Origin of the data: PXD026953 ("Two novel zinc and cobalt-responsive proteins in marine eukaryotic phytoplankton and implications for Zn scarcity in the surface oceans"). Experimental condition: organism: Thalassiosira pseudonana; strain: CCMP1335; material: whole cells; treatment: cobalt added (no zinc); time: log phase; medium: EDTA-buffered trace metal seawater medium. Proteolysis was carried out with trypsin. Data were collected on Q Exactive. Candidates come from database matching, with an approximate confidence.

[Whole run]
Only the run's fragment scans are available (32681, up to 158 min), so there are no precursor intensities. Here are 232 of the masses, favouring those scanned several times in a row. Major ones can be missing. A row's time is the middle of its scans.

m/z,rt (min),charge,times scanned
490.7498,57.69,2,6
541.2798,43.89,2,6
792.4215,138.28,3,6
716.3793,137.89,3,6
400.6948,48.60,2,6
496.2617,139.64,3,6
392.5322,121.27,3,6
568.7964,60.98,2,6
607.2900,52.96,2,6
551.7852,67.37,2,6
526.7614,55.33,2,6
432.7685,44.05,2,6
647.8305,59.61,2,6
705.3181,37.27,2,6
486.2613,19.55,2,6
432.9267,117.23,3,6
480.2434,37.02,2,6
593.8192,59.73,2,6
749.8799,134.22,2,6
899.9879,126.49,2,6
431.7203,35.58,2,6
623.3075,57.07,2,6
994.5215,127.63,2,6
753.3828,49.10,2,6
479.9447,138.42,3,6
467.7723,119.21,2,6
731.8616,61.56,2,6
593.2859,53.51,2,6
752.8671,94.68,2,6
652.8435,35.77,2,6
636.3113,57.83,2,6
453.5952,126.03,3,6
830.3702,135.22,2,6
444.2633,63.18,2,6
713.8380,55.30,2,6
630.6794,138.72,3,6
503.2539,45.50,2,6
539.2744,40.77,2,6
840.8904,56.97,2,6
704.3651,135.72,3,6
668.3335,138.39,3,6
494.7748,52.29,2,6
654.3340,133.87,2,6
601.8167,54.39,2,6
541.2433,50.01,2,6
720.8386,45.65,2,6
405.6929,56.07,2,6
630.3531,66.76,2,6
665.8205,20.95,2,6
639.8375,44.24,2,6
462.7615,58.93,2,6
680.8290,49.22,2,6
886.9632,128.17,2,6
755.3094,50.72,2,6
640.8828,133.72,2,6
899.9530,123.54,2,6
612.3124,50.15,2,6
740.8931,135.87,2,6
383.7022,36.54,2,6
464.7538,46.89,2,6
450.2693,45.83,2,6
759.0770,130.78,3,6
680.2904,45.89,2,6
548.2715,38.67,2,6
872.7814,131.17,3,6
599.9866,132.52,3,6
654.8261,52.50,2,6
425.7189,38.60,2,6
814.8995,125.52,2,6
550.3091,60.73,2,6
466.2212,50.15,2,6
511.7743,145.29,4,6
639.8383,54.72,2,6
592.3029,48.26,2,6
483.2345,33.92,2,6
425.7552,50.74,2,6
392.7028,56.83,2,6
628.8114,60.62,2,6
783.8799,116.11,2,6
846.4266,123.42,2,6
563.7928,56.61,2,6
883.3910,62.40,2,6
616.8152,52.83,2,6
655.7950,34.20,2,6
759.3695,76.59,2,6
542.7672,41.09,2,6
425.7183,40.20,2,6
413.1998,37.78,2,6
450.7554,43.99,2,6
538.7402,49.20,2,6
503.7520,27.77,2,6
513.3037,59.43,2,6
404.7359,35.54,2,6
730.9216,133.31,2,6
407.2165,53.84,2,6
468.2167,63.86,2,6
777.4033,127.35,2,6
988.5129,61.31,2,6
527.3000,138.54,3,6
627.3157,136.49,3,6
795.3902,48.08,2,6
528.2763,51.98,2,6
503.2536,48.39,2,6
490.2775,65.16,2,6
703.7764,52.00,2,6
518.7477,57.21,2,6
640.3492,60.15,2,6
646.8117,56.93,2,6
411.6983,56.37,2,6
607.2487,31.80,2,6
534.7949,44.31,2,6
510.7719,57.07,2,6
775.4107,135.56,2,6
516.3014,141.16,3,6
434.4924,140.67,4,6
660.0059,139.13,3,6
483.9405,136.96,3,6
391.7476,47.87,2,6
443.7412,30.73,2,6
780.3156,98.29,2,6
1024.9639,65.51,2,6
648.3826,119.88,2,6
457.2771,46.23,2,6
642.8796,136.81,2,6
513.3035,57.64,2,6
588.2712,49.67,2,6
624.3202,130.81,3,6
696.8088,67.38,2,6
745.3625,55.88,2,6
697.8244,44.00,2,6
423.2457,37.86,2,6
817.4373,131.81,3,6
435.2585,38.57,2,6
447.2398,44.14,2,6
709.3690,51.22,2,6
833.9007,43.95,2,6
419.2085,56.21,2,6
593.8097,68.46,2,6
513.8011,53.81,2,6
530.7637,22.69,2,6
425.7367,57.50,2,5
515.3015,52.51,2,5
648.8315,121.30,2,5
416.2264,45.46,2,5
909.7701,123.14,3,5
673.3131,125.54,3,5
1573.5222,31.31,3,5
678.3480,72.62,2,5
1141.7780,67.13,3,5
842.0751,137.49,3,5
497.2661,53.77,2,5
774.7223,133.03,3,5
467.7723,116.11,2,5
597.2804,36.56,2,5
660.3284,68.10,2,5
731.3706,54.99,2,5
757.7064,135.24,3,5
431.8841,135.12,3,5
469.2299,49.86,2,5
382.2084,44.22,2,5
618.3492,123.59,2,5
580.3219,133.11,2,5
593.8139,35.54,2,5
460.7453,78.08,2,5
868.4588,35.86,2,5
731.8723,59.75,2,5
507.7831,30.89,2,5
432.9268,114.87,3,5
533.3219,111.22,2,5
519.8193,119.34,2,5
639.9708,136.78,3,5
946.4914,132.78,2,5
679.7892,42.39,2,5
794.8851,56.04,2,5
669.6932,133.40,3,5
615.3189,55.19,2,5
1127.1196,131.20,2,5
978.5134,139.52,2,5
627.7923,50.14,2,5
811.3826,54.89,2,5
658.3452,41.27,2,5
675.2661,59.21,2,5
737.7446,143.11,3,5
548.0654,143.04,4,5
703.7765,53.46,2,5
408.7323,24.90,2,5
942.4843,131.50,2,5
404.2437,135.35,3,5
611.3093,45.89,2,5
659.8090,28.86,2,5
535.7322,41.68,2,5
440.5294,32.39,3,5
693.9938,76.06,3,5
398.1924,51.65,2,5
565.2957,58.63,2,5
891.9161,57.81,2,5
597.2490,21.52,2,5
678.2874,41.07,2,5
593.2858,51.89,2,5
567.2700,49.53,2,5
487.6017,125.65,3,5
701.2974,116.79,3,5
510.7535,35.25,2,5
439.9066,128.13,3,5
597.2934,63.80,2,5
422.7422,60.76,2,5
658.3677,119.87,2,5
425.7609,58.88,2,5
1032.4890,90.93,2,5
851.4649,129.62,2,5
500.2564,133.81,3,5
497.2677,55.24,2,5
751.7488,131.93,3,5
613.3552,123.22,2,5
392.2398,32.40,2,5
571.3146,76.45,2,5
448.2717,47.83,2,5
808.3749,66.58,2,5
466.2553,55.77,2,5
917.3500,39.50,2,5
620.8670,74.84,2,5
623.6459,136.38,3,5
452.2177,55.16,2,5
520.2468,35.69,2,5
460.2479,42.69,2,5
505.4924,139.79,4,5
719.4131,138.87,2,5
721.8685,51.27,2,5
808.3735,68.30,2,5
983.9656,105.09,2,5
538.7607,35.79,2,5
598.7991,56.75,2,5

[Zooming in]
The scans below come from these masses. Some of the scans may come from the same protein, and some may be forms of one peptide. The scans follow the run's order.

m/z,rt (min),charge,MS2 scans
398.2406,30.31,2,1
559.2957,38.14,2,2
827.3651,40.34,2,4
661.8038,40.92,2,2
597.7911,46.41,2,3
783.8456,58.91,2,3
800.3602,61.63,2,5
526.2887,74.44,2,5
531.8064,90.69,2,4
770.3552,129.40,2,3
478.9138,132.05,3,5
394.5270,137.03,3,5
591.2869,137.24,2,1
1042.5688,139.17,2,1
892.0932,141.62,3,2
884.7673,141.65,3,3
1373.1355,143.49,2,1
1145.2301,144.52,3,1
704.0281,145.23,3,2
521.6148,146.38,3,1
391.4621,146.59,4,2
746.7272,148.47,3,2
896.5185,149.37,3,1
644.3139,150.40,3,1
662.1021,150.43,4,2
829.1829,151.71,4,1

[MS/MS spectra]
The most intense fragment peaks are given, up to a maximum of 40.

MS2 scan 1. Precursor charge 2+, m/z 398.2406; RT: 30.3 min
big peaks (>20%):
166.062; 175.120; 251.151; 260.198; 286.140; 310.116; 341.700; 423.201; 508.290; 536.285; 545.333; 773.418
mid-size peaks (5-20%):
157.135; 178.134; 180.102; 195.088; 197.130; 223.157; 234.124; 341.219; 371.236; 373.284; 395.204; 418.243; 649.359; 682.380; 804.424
Peptide candidates:
1. LHGDLIK | 99%
From: ATP synthase subunit gamma, mitochondrial (THAPSDRAFT_5026, B8C1R6, Thalassiosira pseudonana)
Peak labels:
HG internal	195.088
a2	223.157
b2	251.151
y2	260.198
GDL internal	286.140
HGD internal	310.116
y6^2+	341.700
y3	373.284
a4	395.204
b4	423.201
a5	508.290
b5	536.285
y5	545.333

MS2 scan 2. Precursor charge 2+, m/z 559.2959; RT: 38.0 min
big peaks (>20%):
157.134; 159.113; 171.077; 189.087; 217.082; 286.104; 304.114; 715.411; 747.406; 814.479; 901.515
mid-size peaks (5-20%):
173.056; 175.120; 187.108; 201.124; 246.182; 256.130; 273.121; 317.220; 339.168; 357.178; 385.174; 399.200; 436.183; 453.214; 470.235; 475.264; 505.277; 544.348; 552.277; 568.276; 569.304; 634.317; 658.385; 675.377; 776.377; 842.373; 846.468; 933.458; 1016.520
Peptide candidates:
1. TDSVGNNLAVK | 99%
From: Uncharacterized protein (THAPSDRAFT_8713, B8LBT9, Thalassiosira pseudonana)
Peak labels:
SV-28 internal	159.113
SV internal	187.108
a2	189.087
b2	217.082
y2	246.182
b3-18	286.104
b3	304.114
y3	317.220
b4-18	385.174
GNNL internal	399.200
y5	544.348
y6	658.385
y7	715.411
y8	814.479
y9	901.515
Probably mixed in: SGQVLEVSGSR, 2+, precursor 559.79. Ions: y1 175.120, b3 273.121, y5 505.277, y6 634.317, y8 846.468

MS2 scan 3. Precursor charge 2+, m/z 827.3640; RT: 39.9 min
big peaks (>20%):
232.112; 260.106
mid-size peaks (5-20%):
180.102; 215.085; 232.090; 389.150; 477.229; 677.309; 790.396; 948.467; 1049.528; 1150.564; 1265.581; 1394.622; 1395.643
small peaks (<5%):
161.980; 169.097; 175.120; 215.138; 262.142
Peptide candidates:
1. C[Carbamidomethyl]VEDTTGTLAENTDK | 99%
From: Uncharacterized protein (THAPSDRAFT_24564, B8CAS8, Thalassiosira pseudonana)
Peak labels:
TL internal	215.138
a2	232.112
b2	260.106
y2	262.142
b3	389.150
y4	477.229
y6	677.309
y7	790.396
y9	948.467
y10	1049.528
y11	1150.564
y12	1265.581
y13	1394.622

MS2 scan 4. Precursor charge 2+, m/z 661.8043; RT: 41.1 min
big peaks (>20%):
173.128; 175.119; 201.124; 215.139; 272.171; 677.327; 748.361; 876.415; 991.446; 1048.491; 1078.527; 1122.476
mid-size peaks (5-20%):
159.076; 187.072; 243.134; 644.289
Peptide candidates:
1. SLMDGAAAEQSSR | 99%
From: ATP synthase subunit gamma, mitochondrial (THAPSDRAFT_5026, B8C1R6, Thalassiosira pseudonana)
Peak labels:
a2	173.128
y1	175.119
b2	201.124
y6	677.327
y7	748.361
y9	876.415
y10	991.446
y11	1122.476

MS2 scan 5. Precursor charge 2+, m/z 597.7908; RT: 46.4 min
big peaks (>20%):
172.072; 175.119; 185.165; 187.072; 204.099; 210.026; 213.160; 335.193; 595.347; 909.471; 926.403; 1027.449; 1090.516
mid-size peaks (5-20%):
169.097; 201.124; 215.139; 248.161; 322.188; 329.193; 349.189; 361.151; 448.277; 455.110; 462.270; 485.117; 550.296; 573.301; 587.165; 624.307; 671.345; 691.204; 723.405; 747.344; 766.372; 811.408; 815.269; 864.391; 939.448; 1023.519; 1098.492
Peptide candidates:
1. NGNGEQFLSTK | 99%
From: Uncharacterized protein (THAPSDRAFT_24710, B8CBQ8, Thalassiosira pseudonana)
Peak labels:
b2	172.072
y2	248.161
y3	335.193
y4	448.277
y5	595.347
y6	723.405
y8	909.471
y9	1023.519

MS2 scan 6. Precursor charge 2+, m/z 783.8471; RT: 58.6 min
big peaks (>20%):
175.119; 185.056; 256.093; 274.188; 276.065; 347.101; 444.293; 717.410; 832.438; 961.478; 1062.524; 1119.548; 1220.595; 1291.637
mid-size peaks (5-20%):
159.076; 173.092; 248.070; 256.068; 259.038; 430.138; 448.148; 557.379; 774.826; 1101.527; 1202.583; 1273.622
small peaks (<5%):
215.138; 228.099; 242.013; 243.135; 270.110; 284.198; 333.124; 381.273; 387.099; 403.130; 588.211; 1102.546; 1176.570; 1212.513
Peptide candidates:
1. DC[Carbamidomethyl]ATGTEDC[Carbamidomethyl]IGIVR | 99%
From: Uncharacterized protein (THAPSDRAFT_24564, B8CAS8, Thalassiosira pseudonana)
Peak labels:
TG internal	159.076
AT internal	173.092
y1	175.119
a2	248.070
y2	274.188
b2	276.065
IGI internal	284.198
C[Carbamidomethyl]AT internal	333.124
b3	347.101
b4-18	430.138
y4	444.293
b4	448.148
y5	557.379
b6-18	588.211
y6	717.410
y7	832.438
y8	961.478
y9	1062.524
y10-18	1101.527
y10	1119.548
y11-18	1202.583
y11	1220.595
y12-18	1273.622
y12	1291.637

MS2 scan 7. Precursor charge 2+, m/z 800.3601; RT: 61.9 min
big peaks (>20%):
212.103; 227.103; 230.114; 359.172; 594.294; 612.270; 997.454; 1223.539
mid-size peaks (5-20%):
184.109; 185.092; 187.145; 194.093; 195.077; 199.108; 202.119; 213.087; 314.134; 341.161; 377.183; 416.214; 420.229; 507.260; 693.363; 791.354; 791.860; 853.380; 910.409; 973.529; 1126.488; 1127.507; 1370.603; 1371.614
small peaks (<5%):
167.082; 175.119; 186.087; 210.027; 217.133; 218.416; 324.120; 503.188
Peptide candidates:
1. QTFPESGC[Carbamidomethyl]VSSC[Carbamidomethyl]LK | 99%
From: Uncharacterized protein (THAPSDRAFT_24710, B8CBQ8, Thalassiosira pseudonana)
Peak labels:
PE-28 internal	199.108
a2	202.119
b2-18	212.103
b2-17	213.087
PE internal	227.103
b2	230.114
PES internal	314.134
b3-18	359.172
b3	377.183
y3	420.229
y4	507.260
y5	594.294
y11^2+	612.270
y6	693.363
precursor-18^2+	791.354
precursor-17^2+	791.860
y7	853.380
y8	910.409
y9	997.454
y10	1126.488
y11	1223.539
y12	1370.603
y12 isotope	1371.614

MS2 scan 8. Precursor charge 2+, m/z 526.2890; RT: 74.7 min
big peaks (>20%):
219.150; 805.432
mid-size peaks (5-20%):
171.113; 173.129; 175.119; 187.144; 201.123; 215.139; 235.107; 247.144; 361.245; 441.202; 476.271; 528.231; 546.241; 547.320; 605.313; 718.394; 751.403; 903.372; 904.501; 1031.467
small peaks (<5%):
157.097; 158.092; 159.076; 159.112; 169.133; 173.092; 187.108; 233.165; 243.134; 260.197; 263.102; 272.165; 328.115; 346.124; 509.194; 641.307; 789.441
Peptide candidates:
1. FVSLEDTIK | 99%
From: ATP synthase subunit beta (THAPS_41256, B5YP88, Thalassiosira pseudonana)
Peak labels:
VS-28 internal	159.112
SL-28 internal	173.129
VS internal	187.108
TI-28 internal	187.144
SL internal	201.123
TI internal	215.139
a2	219.150
LE internal	243.134
b2	247.144
y2	260.197
EDT-18 internal	328.115
EDT internal	346.124
y3	361.245
y4	476.271
y5	605.313
y6	718.394
y7	805.432
y8	904.501

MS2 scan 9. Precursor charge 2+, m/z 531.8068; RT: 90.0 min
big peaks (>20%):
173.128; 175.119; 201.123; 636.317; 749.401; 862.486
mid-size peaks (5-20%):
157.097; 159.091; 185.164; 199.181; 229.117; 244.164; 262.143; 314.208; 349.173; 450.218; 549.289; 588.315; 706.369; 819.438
Peptide candidates:
1. SLIISVTSDK | 99%
From: ATP synthase subunit gamma, mitochondrial (THAPSDRAFT_5026, B8C1R6, Thalassiosira pseudonana)
Peak labels:
a2	173.128
b2	201.123
y2	262.143
b3	314.208
y3	349.173
y4	450.218
y5	549.289
y6	636.317
y7	749.401
y8	862.486

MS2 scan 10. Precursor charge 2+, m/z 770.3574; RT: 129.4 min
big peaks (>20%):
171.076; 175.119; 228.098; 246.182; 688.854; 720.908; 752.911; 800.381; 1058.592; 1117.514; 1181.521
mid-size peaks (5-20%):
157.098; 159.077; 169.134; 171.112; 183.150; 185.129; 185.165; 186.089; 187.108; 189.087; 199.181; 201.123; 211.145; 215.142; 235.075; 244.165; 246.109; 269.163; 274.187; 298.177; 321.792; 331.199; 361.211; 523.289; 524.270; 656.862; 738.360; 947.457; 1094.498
Peptide candidates:
1. STGISM[Oxidation]FFEYDVK | 90%
2. STGISMYFEYDVK | 10%
More than one sequence is compatible with the scan.
From: Translation factor tu domain 2 (THAPSDRAFT_269148, B8C469, Thalassiosira pseudonana)
Peak labels (best match):
b2-18	171.076
b2	189.087
b3-18	228.098
b3	246.109
y2	246.182
y3	361.211
y4	524.270
precursor-64^2+	738.360
y6	800.381
y7	947.457
y8	1094.498
y9	1181.521

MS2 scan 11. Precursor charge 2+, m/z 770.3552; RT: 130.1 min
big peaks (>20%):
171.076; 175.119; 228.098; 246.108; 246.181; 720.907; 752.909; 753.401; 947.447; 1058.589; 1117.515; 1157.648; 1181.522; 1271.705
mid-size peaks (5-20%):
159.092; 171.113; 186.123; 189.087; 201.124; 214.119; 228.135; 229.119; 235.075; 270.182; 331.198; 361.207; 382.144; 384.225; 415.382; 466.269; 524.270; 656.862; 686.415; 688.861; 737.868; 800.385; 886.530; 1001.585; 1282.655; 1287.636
The same precursor as scan 10. The peaks in common include scan 10's b2, b3, y2, y3, y4, y6, y7 and y9.
Peptide candidates:
1. STGISM[Oxidation]FFEYDVK | 95%
From: Translation factor tu domain 2 (THAPSDRAFT_269148, B8C469, Thalassiosira pseudonana)
Peak labels:
b2-18	171.076
b2	189.087
b3-18	228.098
b3	246.108
y2	246.181
y3	361.207
SM[Oxidation]F internal	382.144
y4	524.270
y6	800.385
y7	947.447
y9-64	1117.515
y9	1181.522

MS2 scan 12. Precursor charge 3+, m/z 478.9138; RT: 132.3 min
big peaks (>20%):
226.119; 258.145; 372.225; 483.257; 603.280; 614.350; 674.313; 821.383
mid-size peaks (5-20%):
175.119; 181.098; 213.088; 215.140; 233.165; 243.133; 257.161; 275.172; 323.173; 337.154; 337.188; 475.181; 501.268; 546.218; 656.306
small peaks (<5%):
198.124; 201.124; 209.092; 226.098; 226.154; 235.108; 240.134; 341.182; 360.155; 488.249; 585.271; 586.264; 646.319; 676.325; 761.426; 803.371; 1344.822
Peptide candidates:
1. KPDFDAFIEPQK | 99%
From: Phosphoribulokinase (PRK1, B8BZ40, Thalassiosira pseudonana)
Peak labels:
PQ-28 internal	198.124
PD internal	213.088
IE-28 internal	215.140
PQ internal	226.119
b2	226.154
IE internal	243.133
y2-18	257.161
y2-17	258.145
y2	275.172
b3-18	323.173
b3	341.182
PDF internal	360.155
y3	372.225
PDFD internal	475.181
y4-18	483.257
b4	488.249
y4	501.268
PDFDA internal	546.218
b5-18	585.271
b5	603.280
y5	614.350
a6	646.319
b6-18	656.306
b6	674.313
y6	761.426
b7-18	803.371
b7	821.383

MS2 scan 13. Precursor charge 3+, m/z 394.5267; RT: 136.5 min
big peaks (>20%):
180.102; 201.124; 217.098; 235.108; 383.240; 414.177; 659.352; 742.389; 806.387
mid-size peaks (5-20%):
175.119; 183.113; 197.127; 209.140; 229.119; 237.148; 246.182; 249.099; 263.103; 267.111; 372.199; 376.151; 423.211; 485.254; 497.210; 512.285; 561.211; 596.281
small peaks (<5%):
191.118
Peptide candidates:
1. FDLM[Oxidation]FEHVK | 99%
From: Phosphoribulokinase (PRK1, B8BZ40, Thalassiosira pseudonana)
Peak labels:
a2	235.108
y2	246.182
b2	263.103
y3	383.240
FEH internal	414.177
y4	512.285
M[Oxidation]FEH internal	561.211
y5	659.352
y6-64	742.389
y6	806.387

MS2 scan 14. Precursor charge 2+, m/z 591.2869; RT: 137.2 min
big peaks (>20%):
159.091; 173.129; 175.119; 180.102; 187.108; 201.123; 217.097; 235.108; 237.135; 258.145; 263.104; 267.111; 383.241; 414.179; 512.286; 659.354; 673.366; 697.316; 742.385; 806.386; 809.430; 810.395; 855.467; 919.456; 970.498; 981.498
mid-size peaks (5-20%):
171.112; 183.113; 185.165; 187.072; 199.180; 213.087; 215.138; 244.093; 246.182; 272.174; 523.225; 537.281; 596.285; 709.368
Same neutral mass as scan 13, in a different charge state. The peaks in common include that scan's b2, y2, y3, y4, y5 and y6.
Peptide candidates:
1. FDLM[Oxidation]FEHVK | 99%
From: Phosphoribulokinase (PRK1, B8BZ40, Thalassiosira pseudonana)
Peak labels:
a2	235.108
y2	246.182
b2	263.104
y3	383.241
FEH internal	414.179
y4	512.286
b4	523.225
y5	659.354
y6-64	742.385
y6	806.386
y8-64	970.498

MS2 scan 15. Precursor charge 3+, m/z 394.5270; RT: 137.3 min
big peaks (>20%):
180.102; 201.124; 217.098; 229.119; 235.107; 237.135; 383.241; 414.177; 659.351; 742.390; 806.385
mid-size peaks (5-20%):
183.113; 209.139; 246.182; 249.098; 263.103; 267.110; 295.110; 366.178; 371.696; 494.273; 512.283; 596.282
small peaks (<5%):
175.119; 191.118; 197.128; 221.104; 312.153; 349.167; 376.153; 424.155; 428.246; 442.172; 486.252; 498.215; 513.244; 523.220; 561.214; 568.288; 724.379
Same neutral mass as scan 14, at another charge and at about the same time. The peaks in common include that scan's b2, b4, y2, y3, y4, y5 and y6.
Peptide candidates:
1. FDLM[Oxidation]FEHVK | 99%
From: Phosphoribulokinase (PRK1, B8BZ40, Thalassiosira pseudonana)
Peak labels:
a2	235.107
y2	246.182
b2	263.103
EHV internal	366.178
DLM[Oxidation] internal	376.153
y3	383.241
FEH internal	414.177
M[Oxidation]FE internal	424.155
y4-18	494.273
y4	512.283
FEHV internal	513.244
b4	523.220
M[Oxidation]FEH internal	561.214
y5	659.351
y6-64	742.390
y6	806.385

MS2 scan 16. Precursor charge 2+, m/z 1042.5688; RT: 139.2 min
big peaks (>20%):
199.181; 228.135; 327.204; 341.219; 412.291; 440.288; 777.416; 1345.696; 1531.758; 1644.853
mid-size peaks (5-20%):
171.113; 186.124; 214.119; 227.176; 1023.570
Peptide candidates:
1. IINVIGEPVDEKGPIFTDK | 90%
From: ATP synthase subunit beta (THAPS_41256, B5YP88, Thalassiosira pseudonana)
Peak labels:
IG internal	171.113
KG internal	186.124
a2	199.181
NV internal	214.119
b2	227.176
IN internal	228.135
INV internal	327.204
b3	341.219
a4	412.291
b4	440.288
y7	777.416
y12	1345.696
y14	1531.758
y15	1644.853

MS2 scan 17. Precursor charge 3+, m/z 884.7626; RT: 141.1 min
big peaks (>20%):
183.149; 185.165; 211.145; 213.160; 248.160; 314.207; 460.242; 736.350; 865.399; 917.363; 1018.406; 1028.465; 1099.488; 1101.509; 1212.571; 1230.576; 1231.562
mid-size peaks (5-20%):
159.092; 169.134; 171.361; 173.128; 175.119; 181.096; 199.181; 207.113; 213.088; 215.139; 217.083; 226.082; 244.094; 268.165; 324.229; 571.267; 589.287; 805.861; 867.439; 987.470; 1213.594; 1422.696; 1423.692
Peptide candidates:
1. VITPFGGEGENEPLLAYEFEPDTK | 99%
From: ATP synthase subunit gamma, mitochondrial (THAPSDRAFT_5026, B8C1R6, Thalassiosira pseudonana)
Peak labels:
PL-28 internal	183.149
a2	185.165
PL internal	211.145
PD internal	213.088
b2	213.160
IT internal	215.139
DT internal	217.083
EN-18 internal	226.082
EN internal	244.094
y2	248.160
b3	314.207
PLL internal	324.229
y4	460.242
y5-18	571.267
y5	589.287
y6	736.350
y7	865.399
b10	987.470
y8	1028.465
y9	1099.488
b11	1101.509
y10	1212.571
b12	1230.576
y12	1422.696
b14-17	1423.692

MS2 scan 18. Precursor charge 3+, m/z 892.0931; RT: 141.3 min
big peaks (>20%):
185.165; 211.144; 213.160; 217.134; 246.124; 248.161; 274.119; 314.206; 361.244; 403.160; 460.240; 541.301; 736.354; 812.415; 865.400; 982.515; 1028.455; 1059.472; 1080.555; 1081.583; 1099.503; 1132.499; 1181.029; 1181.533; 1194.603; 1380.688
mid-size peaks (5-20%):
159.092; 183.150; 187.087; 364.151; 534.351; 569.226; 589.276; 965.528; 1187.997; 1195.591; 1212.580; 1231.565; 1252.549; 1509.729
Against scan 17, this peptide measures about 21.99 Da heavier. The peaks in common include that scan's y2, y4, y5, y6, y7, y8, y9 and y10. Moved by the same mass: that scan's b12 to 1252.549.
Peptide candidates:
1. VITPFGGEGENEPLLAYEFEPDTK and a sodium ion in place of a proton (+21.982 Da), position not fixed by the fragments | 90%
From: ATP synthase subunit gamma, mitochondrial (THAPSDRAFT_5026, B8C1R6, Thalassiosira pseudonana)
Peak labels:
PL-28 internal	183.150
a2	185.165
PL internal	211.144
b2	213.160
y2	248.161
b3	314.206
AYE internal	364.151
y4	460.240
YEFE internal	569.226
y5	589.276
y6	736.354
y7	865.400
y8	1028.455
y9	1099.503
y20^2+	1132.499
y21^2+	1181.029
y21^2+ isotope	1181.533
y10	1212.580
y22^2+	1231.565
b12	1252.549

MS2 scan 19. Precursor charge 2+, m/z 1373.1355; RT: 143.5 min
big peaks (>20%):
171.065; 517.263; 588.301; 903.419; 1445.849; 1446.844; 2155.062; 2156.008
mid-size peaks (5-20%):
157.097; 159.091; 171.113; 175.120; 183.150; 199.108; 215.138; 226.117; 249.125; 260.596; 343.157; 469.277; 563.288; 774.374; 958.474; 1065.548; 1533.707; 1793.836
Peptide candidates:
1. GVADFTPTYLFDEGSEIEWAPSADK | 90%
From: Phosphoribulokinase (PRK1, B8BZ40, Thalassiosira pseudonana)
Peak labels:
b2	157.097
immonium W	159.091
VA internal	171.113
TP internal	199.108
FT internal	249.125
b4	343.157
y5	517.263
y6	588.301
y7	774.374
y8	903.419
y16	1793.836

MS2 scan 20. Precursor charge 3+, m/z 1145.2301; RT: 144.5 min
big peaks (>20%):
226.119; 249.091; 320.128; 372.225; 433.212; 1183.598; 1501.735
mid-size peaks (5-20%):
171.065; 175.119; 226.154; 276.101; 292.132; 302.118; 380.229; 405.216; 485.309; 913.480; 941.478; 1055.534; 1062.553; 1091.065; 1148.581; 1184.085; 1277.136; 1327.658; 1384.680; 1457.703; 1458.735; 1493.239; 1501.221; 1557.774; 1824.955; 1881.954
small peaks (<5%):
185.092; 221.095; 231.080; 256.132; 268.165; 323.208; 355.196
Peptide candidates:
1. M[Oxidation]TAISFNTWADALNGPPKPVEDATFEELPQK | 90%
From: ATP synthase subunit gamma, mitochondrial (THAPSDRAFT_5026, B8C1R6, Thalassiosira pseudonana)
Peak labels:
b2-64	185.092
a2	221.095
PQ internal	226.119
PK internal	226.154
b2-18	231.080
b2	249.091
b3-64	256.132
a3	292.132
b3-18	302.118
b3	320.128
PPK internal	323.208
y3-17	355.196
y3	372.225
GPPK internal	380.229
a4	405.216
b4	433.212
y4	485.309
y17^2+	941.478
b20-18^2+	1055.534
y9	1062.553
y22^2+	1183.598
y28^2+	1557.774
y16	1824.955
y17	1881.954

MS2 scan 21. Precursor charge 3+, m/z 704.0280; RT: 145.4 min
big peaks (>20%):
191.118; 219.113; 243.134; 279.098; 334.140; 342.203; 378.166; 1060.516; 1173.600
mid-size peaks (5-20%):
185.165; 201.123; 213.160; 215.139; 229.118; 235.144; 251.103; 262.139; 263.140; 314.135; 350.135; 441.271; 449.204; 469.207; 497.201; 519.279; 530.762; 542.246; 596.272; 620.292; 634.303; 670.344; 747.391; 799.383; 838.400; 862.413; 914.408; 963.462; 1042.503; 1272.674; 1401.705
Peptide candidates:
1. FADYVIEVLPTDLDKEDK | 99%
From: Phosphoribulokinase (PRK1, B8BZ40, Thalassiosira pseudonana)
Peak labels:
VI-28 internal	185.165
a2	191.118
EV-28 internal	201.123
VI internal	213.160
IE-28 internal	215.139
b2	219.113
EV internal	229.118
YV-28 internal	235.144
IE internal	243.134
DY-28 internal	251.103
y2	262.139
YV internal	263.140
DY internal	279.098
PTD internal	314.135
b3	334.140
VIE internal	342.203
ADY internal	350.135
DYV internal	378.166
VIEV internal	441.271
ADYV internal	449.204
a4	469.207
b4	497.201
y4	519.279
y9^2+	530.762
PTDLD internal	542.246
b5	596.272
y5	634.303
PTDLDK internal	670.344
y6	747.391
b7	838.400
y7	862.413
y8	963.462
y9-18	1042.503
y9	1060.516
y10	1173.600
y11	1272.674
y12	1401.705

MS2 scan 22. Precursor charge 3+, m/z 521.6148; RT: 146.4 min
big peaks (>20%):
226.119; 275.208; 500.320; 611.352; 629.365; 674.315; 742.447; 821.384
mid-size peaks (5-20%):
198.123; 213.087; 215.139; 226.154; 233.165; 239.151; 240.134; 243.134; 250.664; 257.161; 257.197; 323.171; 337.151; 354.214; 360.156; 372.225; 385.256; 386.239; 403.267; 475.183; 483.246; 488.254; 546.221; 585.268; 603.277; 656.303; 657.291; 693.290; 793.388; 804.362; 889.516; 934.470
Compared with scan 12, this peptide measures about 128.10 Da heavier. Shared peaks include that scan's b2, b4, b5, b6 and b7. Moved by the same mass: that scan's y2 to 403.267 (y3 here), y3 to 500.320 (y4 here), y4 to 629.365 (y5 here), y5 to 742.447 (y6 here), y6 to 889.516 (y7 here).
Peptide candidates:
1. KPDFDAFIEPQKK | 99%
From: Phosphoribulokinase (PRK1, B8BZ40, Thalassiosira pseudonana)
Peak labels:
PQ-28 internal	198.123
PD internal	213.087
IE-28 internal	215.139
PQ internal	226.119
b2	226.154
IE internal	243.134
y4^2+	250.664
QK internal	257.161
y2-18	257.197
y2	275.208
b3-18	323.171
PQK internal	354.214
PDF internal	360.156
y3-18	385.256
y3-17	386.239
y3	403.267
PDFD internal	475.183
b4	488.254
y4	500.320
PDFDA internal	546.221
b5-18	585.268
b5	603.277
y5-18	611.352
y5	629.365
b6-18	656.303
b6-17	657.291
b6	674.315
PDFDAF internal	693.290
y6	742.447
a7	793.388
b7-17	804.362
b7	821.384
y7	889.516
b8	934.470

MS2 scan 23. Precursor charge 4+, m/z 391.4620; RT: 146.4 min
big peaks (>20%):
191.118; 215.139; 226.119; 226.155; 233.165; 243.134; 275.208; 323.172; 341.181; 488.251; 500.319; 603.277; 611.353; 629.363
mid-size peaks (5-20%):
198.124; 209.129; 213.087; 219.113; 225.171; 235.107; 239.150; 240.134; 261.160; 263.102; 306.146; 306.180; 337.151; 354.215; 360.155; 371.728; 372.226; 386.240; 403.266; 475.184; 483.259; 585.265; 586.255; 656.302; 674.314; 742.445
The same neutral mass as scan 22, in a different charge state and at about the same time. Recurring here: scan 22's b4, b5, b6, y2, y3, y4, y5 and y6.
Peptide candidates:
1. KPDFDAFIEPQKK | 99%
From: Phosphoribulokinase (PRK1, B8BZ40, Thalassiosira pseudonana)
Peak labels:
AF-28 internal	191.118
PQ-28 internal	198.124
b2-17	209.129
PD internal	213.087
IE-28 internal	215.139
AF internal	219.113
PQ internal	226.119
b2	226.155
FI-28 internal	233.165
DF-28 internal	235.107
IE internal	243.134
FI internal	261.160
DF internal	263.102
y2	275.208
y5-18^2+	306.180
b3-18	323.172
b3	341.181
PQK internal	354.215
PDF internal	360.155
y6^2+	371.728
y3-17	386.240
y3	403.266
PDFD internal	475.184
EPQK internal	483.259
b4	488.251
y4	500.319
b5-18	585.265
b5-17	586.255
b5	603.277
y5-18	611.353
y5	629.363
b6-18	656.302
b6	674.314
y6	742.445

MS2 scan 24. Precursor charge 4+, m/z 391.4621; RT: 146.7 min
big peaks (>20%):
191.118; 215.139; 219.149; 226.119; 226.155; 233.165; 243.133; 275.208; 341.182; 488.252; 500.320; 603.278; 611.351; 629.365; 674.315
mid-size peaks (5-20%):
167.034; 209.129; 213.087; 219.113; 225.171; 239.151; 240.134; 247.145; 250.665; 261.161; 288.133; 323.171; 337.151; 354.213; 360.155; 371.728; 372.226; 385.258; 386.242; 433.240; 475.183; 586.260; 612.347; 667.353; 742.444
Same precursor as scan 23 and at about the same time. Recurring here: that scan's b4, b5, b6, y2, y4, y5, y6 and y6^2+.
Peptide candidates:
1. KPDFDAFIEPQKK | 99%
From: Phosphoribulokinase (PRK1, B8BZ40, Thalassiosira pseudonana)
Peak labels:
AF-28 internal	191.118
b2-17	209.129
PD internal	213.087
IE-28 internal	215.139
AF internal	219.113
PQ internal	226.119
b2	226.155
FI-28 internal	233.165
IE internal	243.133
y4^2+	250.665
FI internal	261.161
y2	275.208
b3-18	323.171
b3	341.182
PQK internal	354.213
PDF internal	360.155
y6^2+	371.728
y3-18	385.258
y3-17	386.242
PDFD internal	475.183
b4	488.252
y4	500.320
b5-17	586.260
b5	603.278
y5-18	611.351
y5	629.365
b6	674.315
y6	742.444

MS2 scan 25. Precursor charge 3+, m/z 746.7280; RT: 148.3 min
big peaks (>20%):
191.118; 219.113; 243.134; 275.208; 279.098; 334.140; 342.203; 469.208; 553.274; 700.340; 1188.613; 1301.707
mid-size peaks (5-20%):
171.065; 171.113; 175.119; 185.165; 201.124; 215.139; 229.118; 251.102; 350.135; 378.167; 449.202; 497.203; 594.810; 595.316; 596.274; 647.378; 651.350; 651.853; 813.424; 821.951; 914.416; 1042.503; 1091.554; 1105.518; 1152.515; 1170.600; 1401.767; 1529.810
Against scan 21, the neutral mass is about 128.10 Da heavier. The peaks in common include scan 21's b2, b3, b4 and b5. Shifted by that mass, divided by the ion's charge: scan 21's y4 to 647.378 (y5 here), y8 to 1091.554 (y9 here), y9 to 1188.613 (y10 here), y9^2+ to 594.810 (y10^2+ here), y10 to 1301.707 (y11 here).
Peptide candidates:
1. FADYVIEVLPTDLDKEDKK | 90%
From: Phosphoribulokinase (PRK1, B8BZ40, Thalassiosira pseudonana)
Peak labels:
a2	191.118
EV-28 internal	201.124
IE-28 internal	215.139
b2	219.113
EV internal	229.118
IE internal	243.134
DY-28 internal	251.102
y2	275.208
DY internal	279.098
b3	334.140
VIE internal	342.203
ADY internal	350.135
DYV internal	378.167
ADYV internal	449.202
a4	469.208
b4	497.203
y10^2+	594.810
y10^2+ isotope	595.316
b5	596.274
y5	647.378
y11^2+	651.350
y11^2+ isotope	651.853
y14^2+	821.951
y9	1091.554
y10-18	1170.600
y10	1188.613
y11	1301.707
y13	1529.810

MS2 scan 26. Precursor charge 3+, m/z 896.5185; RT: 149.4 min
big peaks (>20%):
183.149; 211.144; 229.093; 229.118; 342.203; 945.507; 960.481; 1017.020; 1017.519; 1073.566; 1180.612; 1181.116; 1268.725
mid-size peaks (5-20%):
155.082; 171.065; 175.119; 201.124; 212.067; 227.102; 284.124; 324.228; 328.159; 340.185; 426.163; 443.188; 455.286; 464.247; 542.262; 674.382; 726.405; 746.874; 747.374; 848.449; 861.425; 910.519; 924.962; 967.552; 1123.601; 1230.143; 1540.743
Peptide candidates:
1. EVLILAEAAGPEILPLLPGVVEYGPK | 90%
From: Uncharacterized protein (THAPSDRAFT_8713, B8LBT9, Thalassiosira pseudonana)
Peak labels:
a2	201.124
b2	229.118
GPE internal	284.124
ILP internal	324.228
PEI internal	340.185
b3	342.203
b4	455.286
y4	464.247
y8	848.449
b9	910.519
y9	945.507
b10	967.552
y12	1268.725

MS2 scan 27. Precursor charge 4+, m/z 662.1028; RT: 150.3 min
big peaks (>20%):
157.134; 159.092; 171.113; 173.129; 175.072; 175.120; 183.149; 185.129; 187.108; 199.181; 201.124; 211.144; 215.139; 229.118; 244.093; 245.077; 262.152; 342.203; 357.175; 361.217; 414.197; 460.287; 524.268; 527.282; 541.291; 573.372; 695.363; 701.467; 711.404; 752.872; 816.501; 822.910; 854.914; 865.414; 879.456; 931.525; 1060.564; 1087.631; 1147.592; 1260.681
Peptide candidates:
1. GLQDIIAILGM[Oxidation]DELSEDDKLVVSR | 90%
From: ATP synthase subunit beta (THAPS_41256, B5YP88, Thalassiosira pseudonana)
Peak labels:
IA-28 internal	157.134
b2	171.113
LS-28 internal	173.129
y1	175.120
IA internal	185.129
VS internal	187.108
LS internal	201.124
DI internal	229.118
QD internal	244.093
DE internal	245.077
y2	262.152
DII internal	342.203
LQD internal	357.175
y3	361.217
b4	414.197
y4	460.287
b5	527.282
y5	573.372
y12^2+	695.363
y6	701.467
b7	711.404
y13^2+	752.872
y7	816.501
y15-64^2+	822.910
y15^2+	854.914
y8	931.525
y9	1060.564
y10	1147.592
y11	1260.681

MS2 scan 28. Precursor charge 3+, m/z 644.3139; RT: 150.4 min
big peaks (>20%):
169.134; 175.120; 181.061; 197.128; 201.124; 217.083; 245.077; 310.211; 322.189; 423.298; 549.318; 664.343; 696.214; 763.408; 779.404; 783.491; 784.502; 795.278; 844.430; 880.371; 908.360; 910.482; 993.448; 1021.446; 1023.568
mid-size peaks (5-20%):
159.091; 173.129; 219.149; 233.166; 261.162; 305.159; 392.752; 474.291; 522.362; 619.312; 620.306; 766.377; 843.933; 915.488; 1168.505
Peptide candidates:
1. DEEGQDVLLFVDNIFR and a sodium ion in place of a proton (+21.982 Da), position not fixed by the fragments | 90%
From: ATP synthase subunit beta (THAPS_41256, B5YP88, Thalassiosira pseudonana)
Peak labels:
y1	175.120
a2	217.083
LF-28 internal	233.166
b2	245.077
LF internal	261.162
y2-17	305.159
y2	322.189
y4	549.318
y5	664.343
b6	696.214
y6	763.408
y13^2+	779.404
b7	795.278
y14^2+	843.933
a8	880.371
b8	908.360
y7	910.482
a9	993.448
b9	1021.446
y8	1023.568
b10	1168.505

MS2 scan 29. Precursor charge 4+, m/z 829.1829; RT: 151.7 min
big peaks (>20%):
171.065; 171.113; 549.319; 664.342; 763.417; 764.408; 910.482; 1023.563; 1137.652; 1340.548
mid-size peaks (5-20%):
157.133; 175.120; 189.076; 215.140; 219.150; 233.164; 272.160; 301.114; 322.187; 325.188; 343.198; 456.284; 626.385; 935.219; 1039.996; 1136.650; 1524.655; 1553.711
Compared with scan 28, the neutral mass is about 1382.78 Da heavier. Shared peaks include scan 28's y1, y2, y4, y5, y6, y7 and y8.
Peptide candidates:
1. VALTGLAIAEYFRDEEGQDVLLFVDNIFR | 90%
From: ATP synthase subunit beta (THAPS_41256, B5YP88, Thalassiosira pseudonana)
Peak labels:
b2	171.113
y1	175.120
LT internal	215.140
LTG internal	272.160
GQD internal	301.114
y2	322.187
ALTG internal	343.198
y4	549.319
b7	626.385
y5	664.342
y6	763.417
y7	910.482
y8	1023.563
b19^2+	1039.996
y9	1136.650

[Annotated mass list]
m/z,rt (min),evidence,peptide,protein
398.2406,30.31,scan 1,LHGDLIK,"ATP synthase subunit gamma, mitochondrial (B8C1R6)"
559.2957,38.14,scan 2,TDSVGNNLAVK,Uncharacterized protein (B8LBT9)
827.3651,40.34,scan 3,C[Carbamidomethyl]VEDTTGTLAENTDK,Uncharacterized protein (B8CAS8)
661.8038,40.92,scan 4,SLMDGAAAEQSSR,"ATP synthase subunit gamma, mitochondrial (B8C1R6)"
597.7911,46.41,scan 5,NGNGEQFLSTK,Uncharacterized protein (B8CBQ8)
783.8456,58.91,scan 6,DC[Carbamidomethyl]ATGTEDC[Carbamidomethyl]IGIVR,Uncharacterized protein (B8CAS8)
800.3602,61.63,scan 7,QTFPESGC[Carbamidomethyl]VSSC[Carbamidomethyl]LK,Uncharacterized protein (B8CBQ8)
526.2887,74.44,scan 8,FVSLEDTIK,ATP synthase subunit beta (B5YP88)
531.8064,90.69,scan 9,SLIISVTSDK,"ATP synthase subunit gamma, mitochondrial (B8C1R6)"
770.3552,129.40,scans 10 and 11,STGISM[Oxidation]FFEYDVK,Translation factor tu domain 2 (B8C469)
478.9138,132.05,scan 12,KPDFDAFIEPQK,PRK1
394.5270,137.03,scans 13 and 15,FDLM[Oxidation]FEHVK,PRK1
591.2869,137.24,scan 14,FDLM[Oxidation]FEHVK,PRK1
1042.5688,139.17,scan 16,IINVIGEPVDEKGPIFTDK,ATP synthase subunit beta (B5YP88)
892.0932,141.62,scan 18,"VITPFGGEGENEPLLAYEFEPDTK, carrying a sodium ion in place of a proton (+21.982 Da) at an undetermined site","ATP synthase subunit gamma, mitochondrial (B8C1R6)"
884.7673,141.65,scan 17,VITPFGGEGENEPLLAYEFEPDTK,"ATP synthase subunit gamma, mitochondrial (B8C1R6)"
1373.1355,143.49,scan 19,GVADFTPTYLFDEGSEIEWAPSADK,PRK1
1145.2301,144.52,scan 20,M[Oxidation]TAISFNTWADALNGPPKPVEDATFEELPQK,"ATP synthase subunit gamma, mitochondrial (B8C1R6)"
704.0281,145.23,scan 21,FADYVIEVLPTDLDKEDK,PRK1
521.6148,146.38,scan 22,KPDFDAFIEPQKK,PRK1
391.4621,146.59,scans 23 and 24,KPDFDAFIEPQKK,PRK1
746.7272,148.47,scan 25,FADYVIEVLPTDLDKEDKK,PRK1
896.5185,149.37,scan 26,EVLILAEAAGPEILPLLPGVVEYGPK,Uncharacterized protein (B8LBT9)
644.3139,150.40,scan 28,DEEGQDVLLFVDNIFR with a sodium ion in place of a proton (+21.982 Da); the site is not settled,ATP synthase subunit beta (B5YP88)
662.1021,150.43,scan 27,GLQDIIAILGM[Oxidation]DELSEDDKLVVSR,ATP synthase subunit beta (B5YP88)
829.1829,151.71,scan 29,VALTGLAIAEYFRDEEGQDVLLFVDNIFR,ATP synthase subunit beta (B5YP88)

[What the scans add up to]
- Scans 1, 4, 9, 17, 18 and 20: 5 peptides of ATP synthase subunit gamma, mitochondrial (THAPSDRAFT_5026, B8C1R6, Thalassiosira pseudonana). These scans cover residues 40-80, 124-130, 182-205 and 224-236 of its 282 residues.
- Scans 2 and 26: 2 peptides of Uncharacterized protein (THAPSDRAFT_8713, B8LBT9, Thalassiosira pseudonana). These scans cover residues 38-48 and 97-122 of its 195 residues.
- Scans 3 and 6: 2 peptides of Uncharacterized protein (THAPSDRAFT_24564, B8CAS8, Thalassiosira pseudonana). These scans cover residues 56-69 and 118-132 of its 572 residues.
- Scans 5 and 7: 2 peptides of Uncharacterized protein (THAPSDRAFT_24710, B8CBQ8, Thalassiosira pseudonana). These scans cover residues 85-95 and 275-288 of its 426 residues.
- Scans 8, 16, 27, 28 and 29: 5 peptides of ATP synthase subunit beta (THAPS_41256, B5YP88, Thalassiosira pseudonana). These scans cover residues 110-128, 257-285, 408-431 and 456-464 of its 500 residues.
- Scans 12, 13, 14, 15, 19, 21, 22, 23, 24 and 25: 6 peptides of Phosphoribulokinase (PRK1, B8BZ40, Thalassiosira pseudonana). These scans cover residues 120-128, 217-248 and 259-283 of its 389 residues.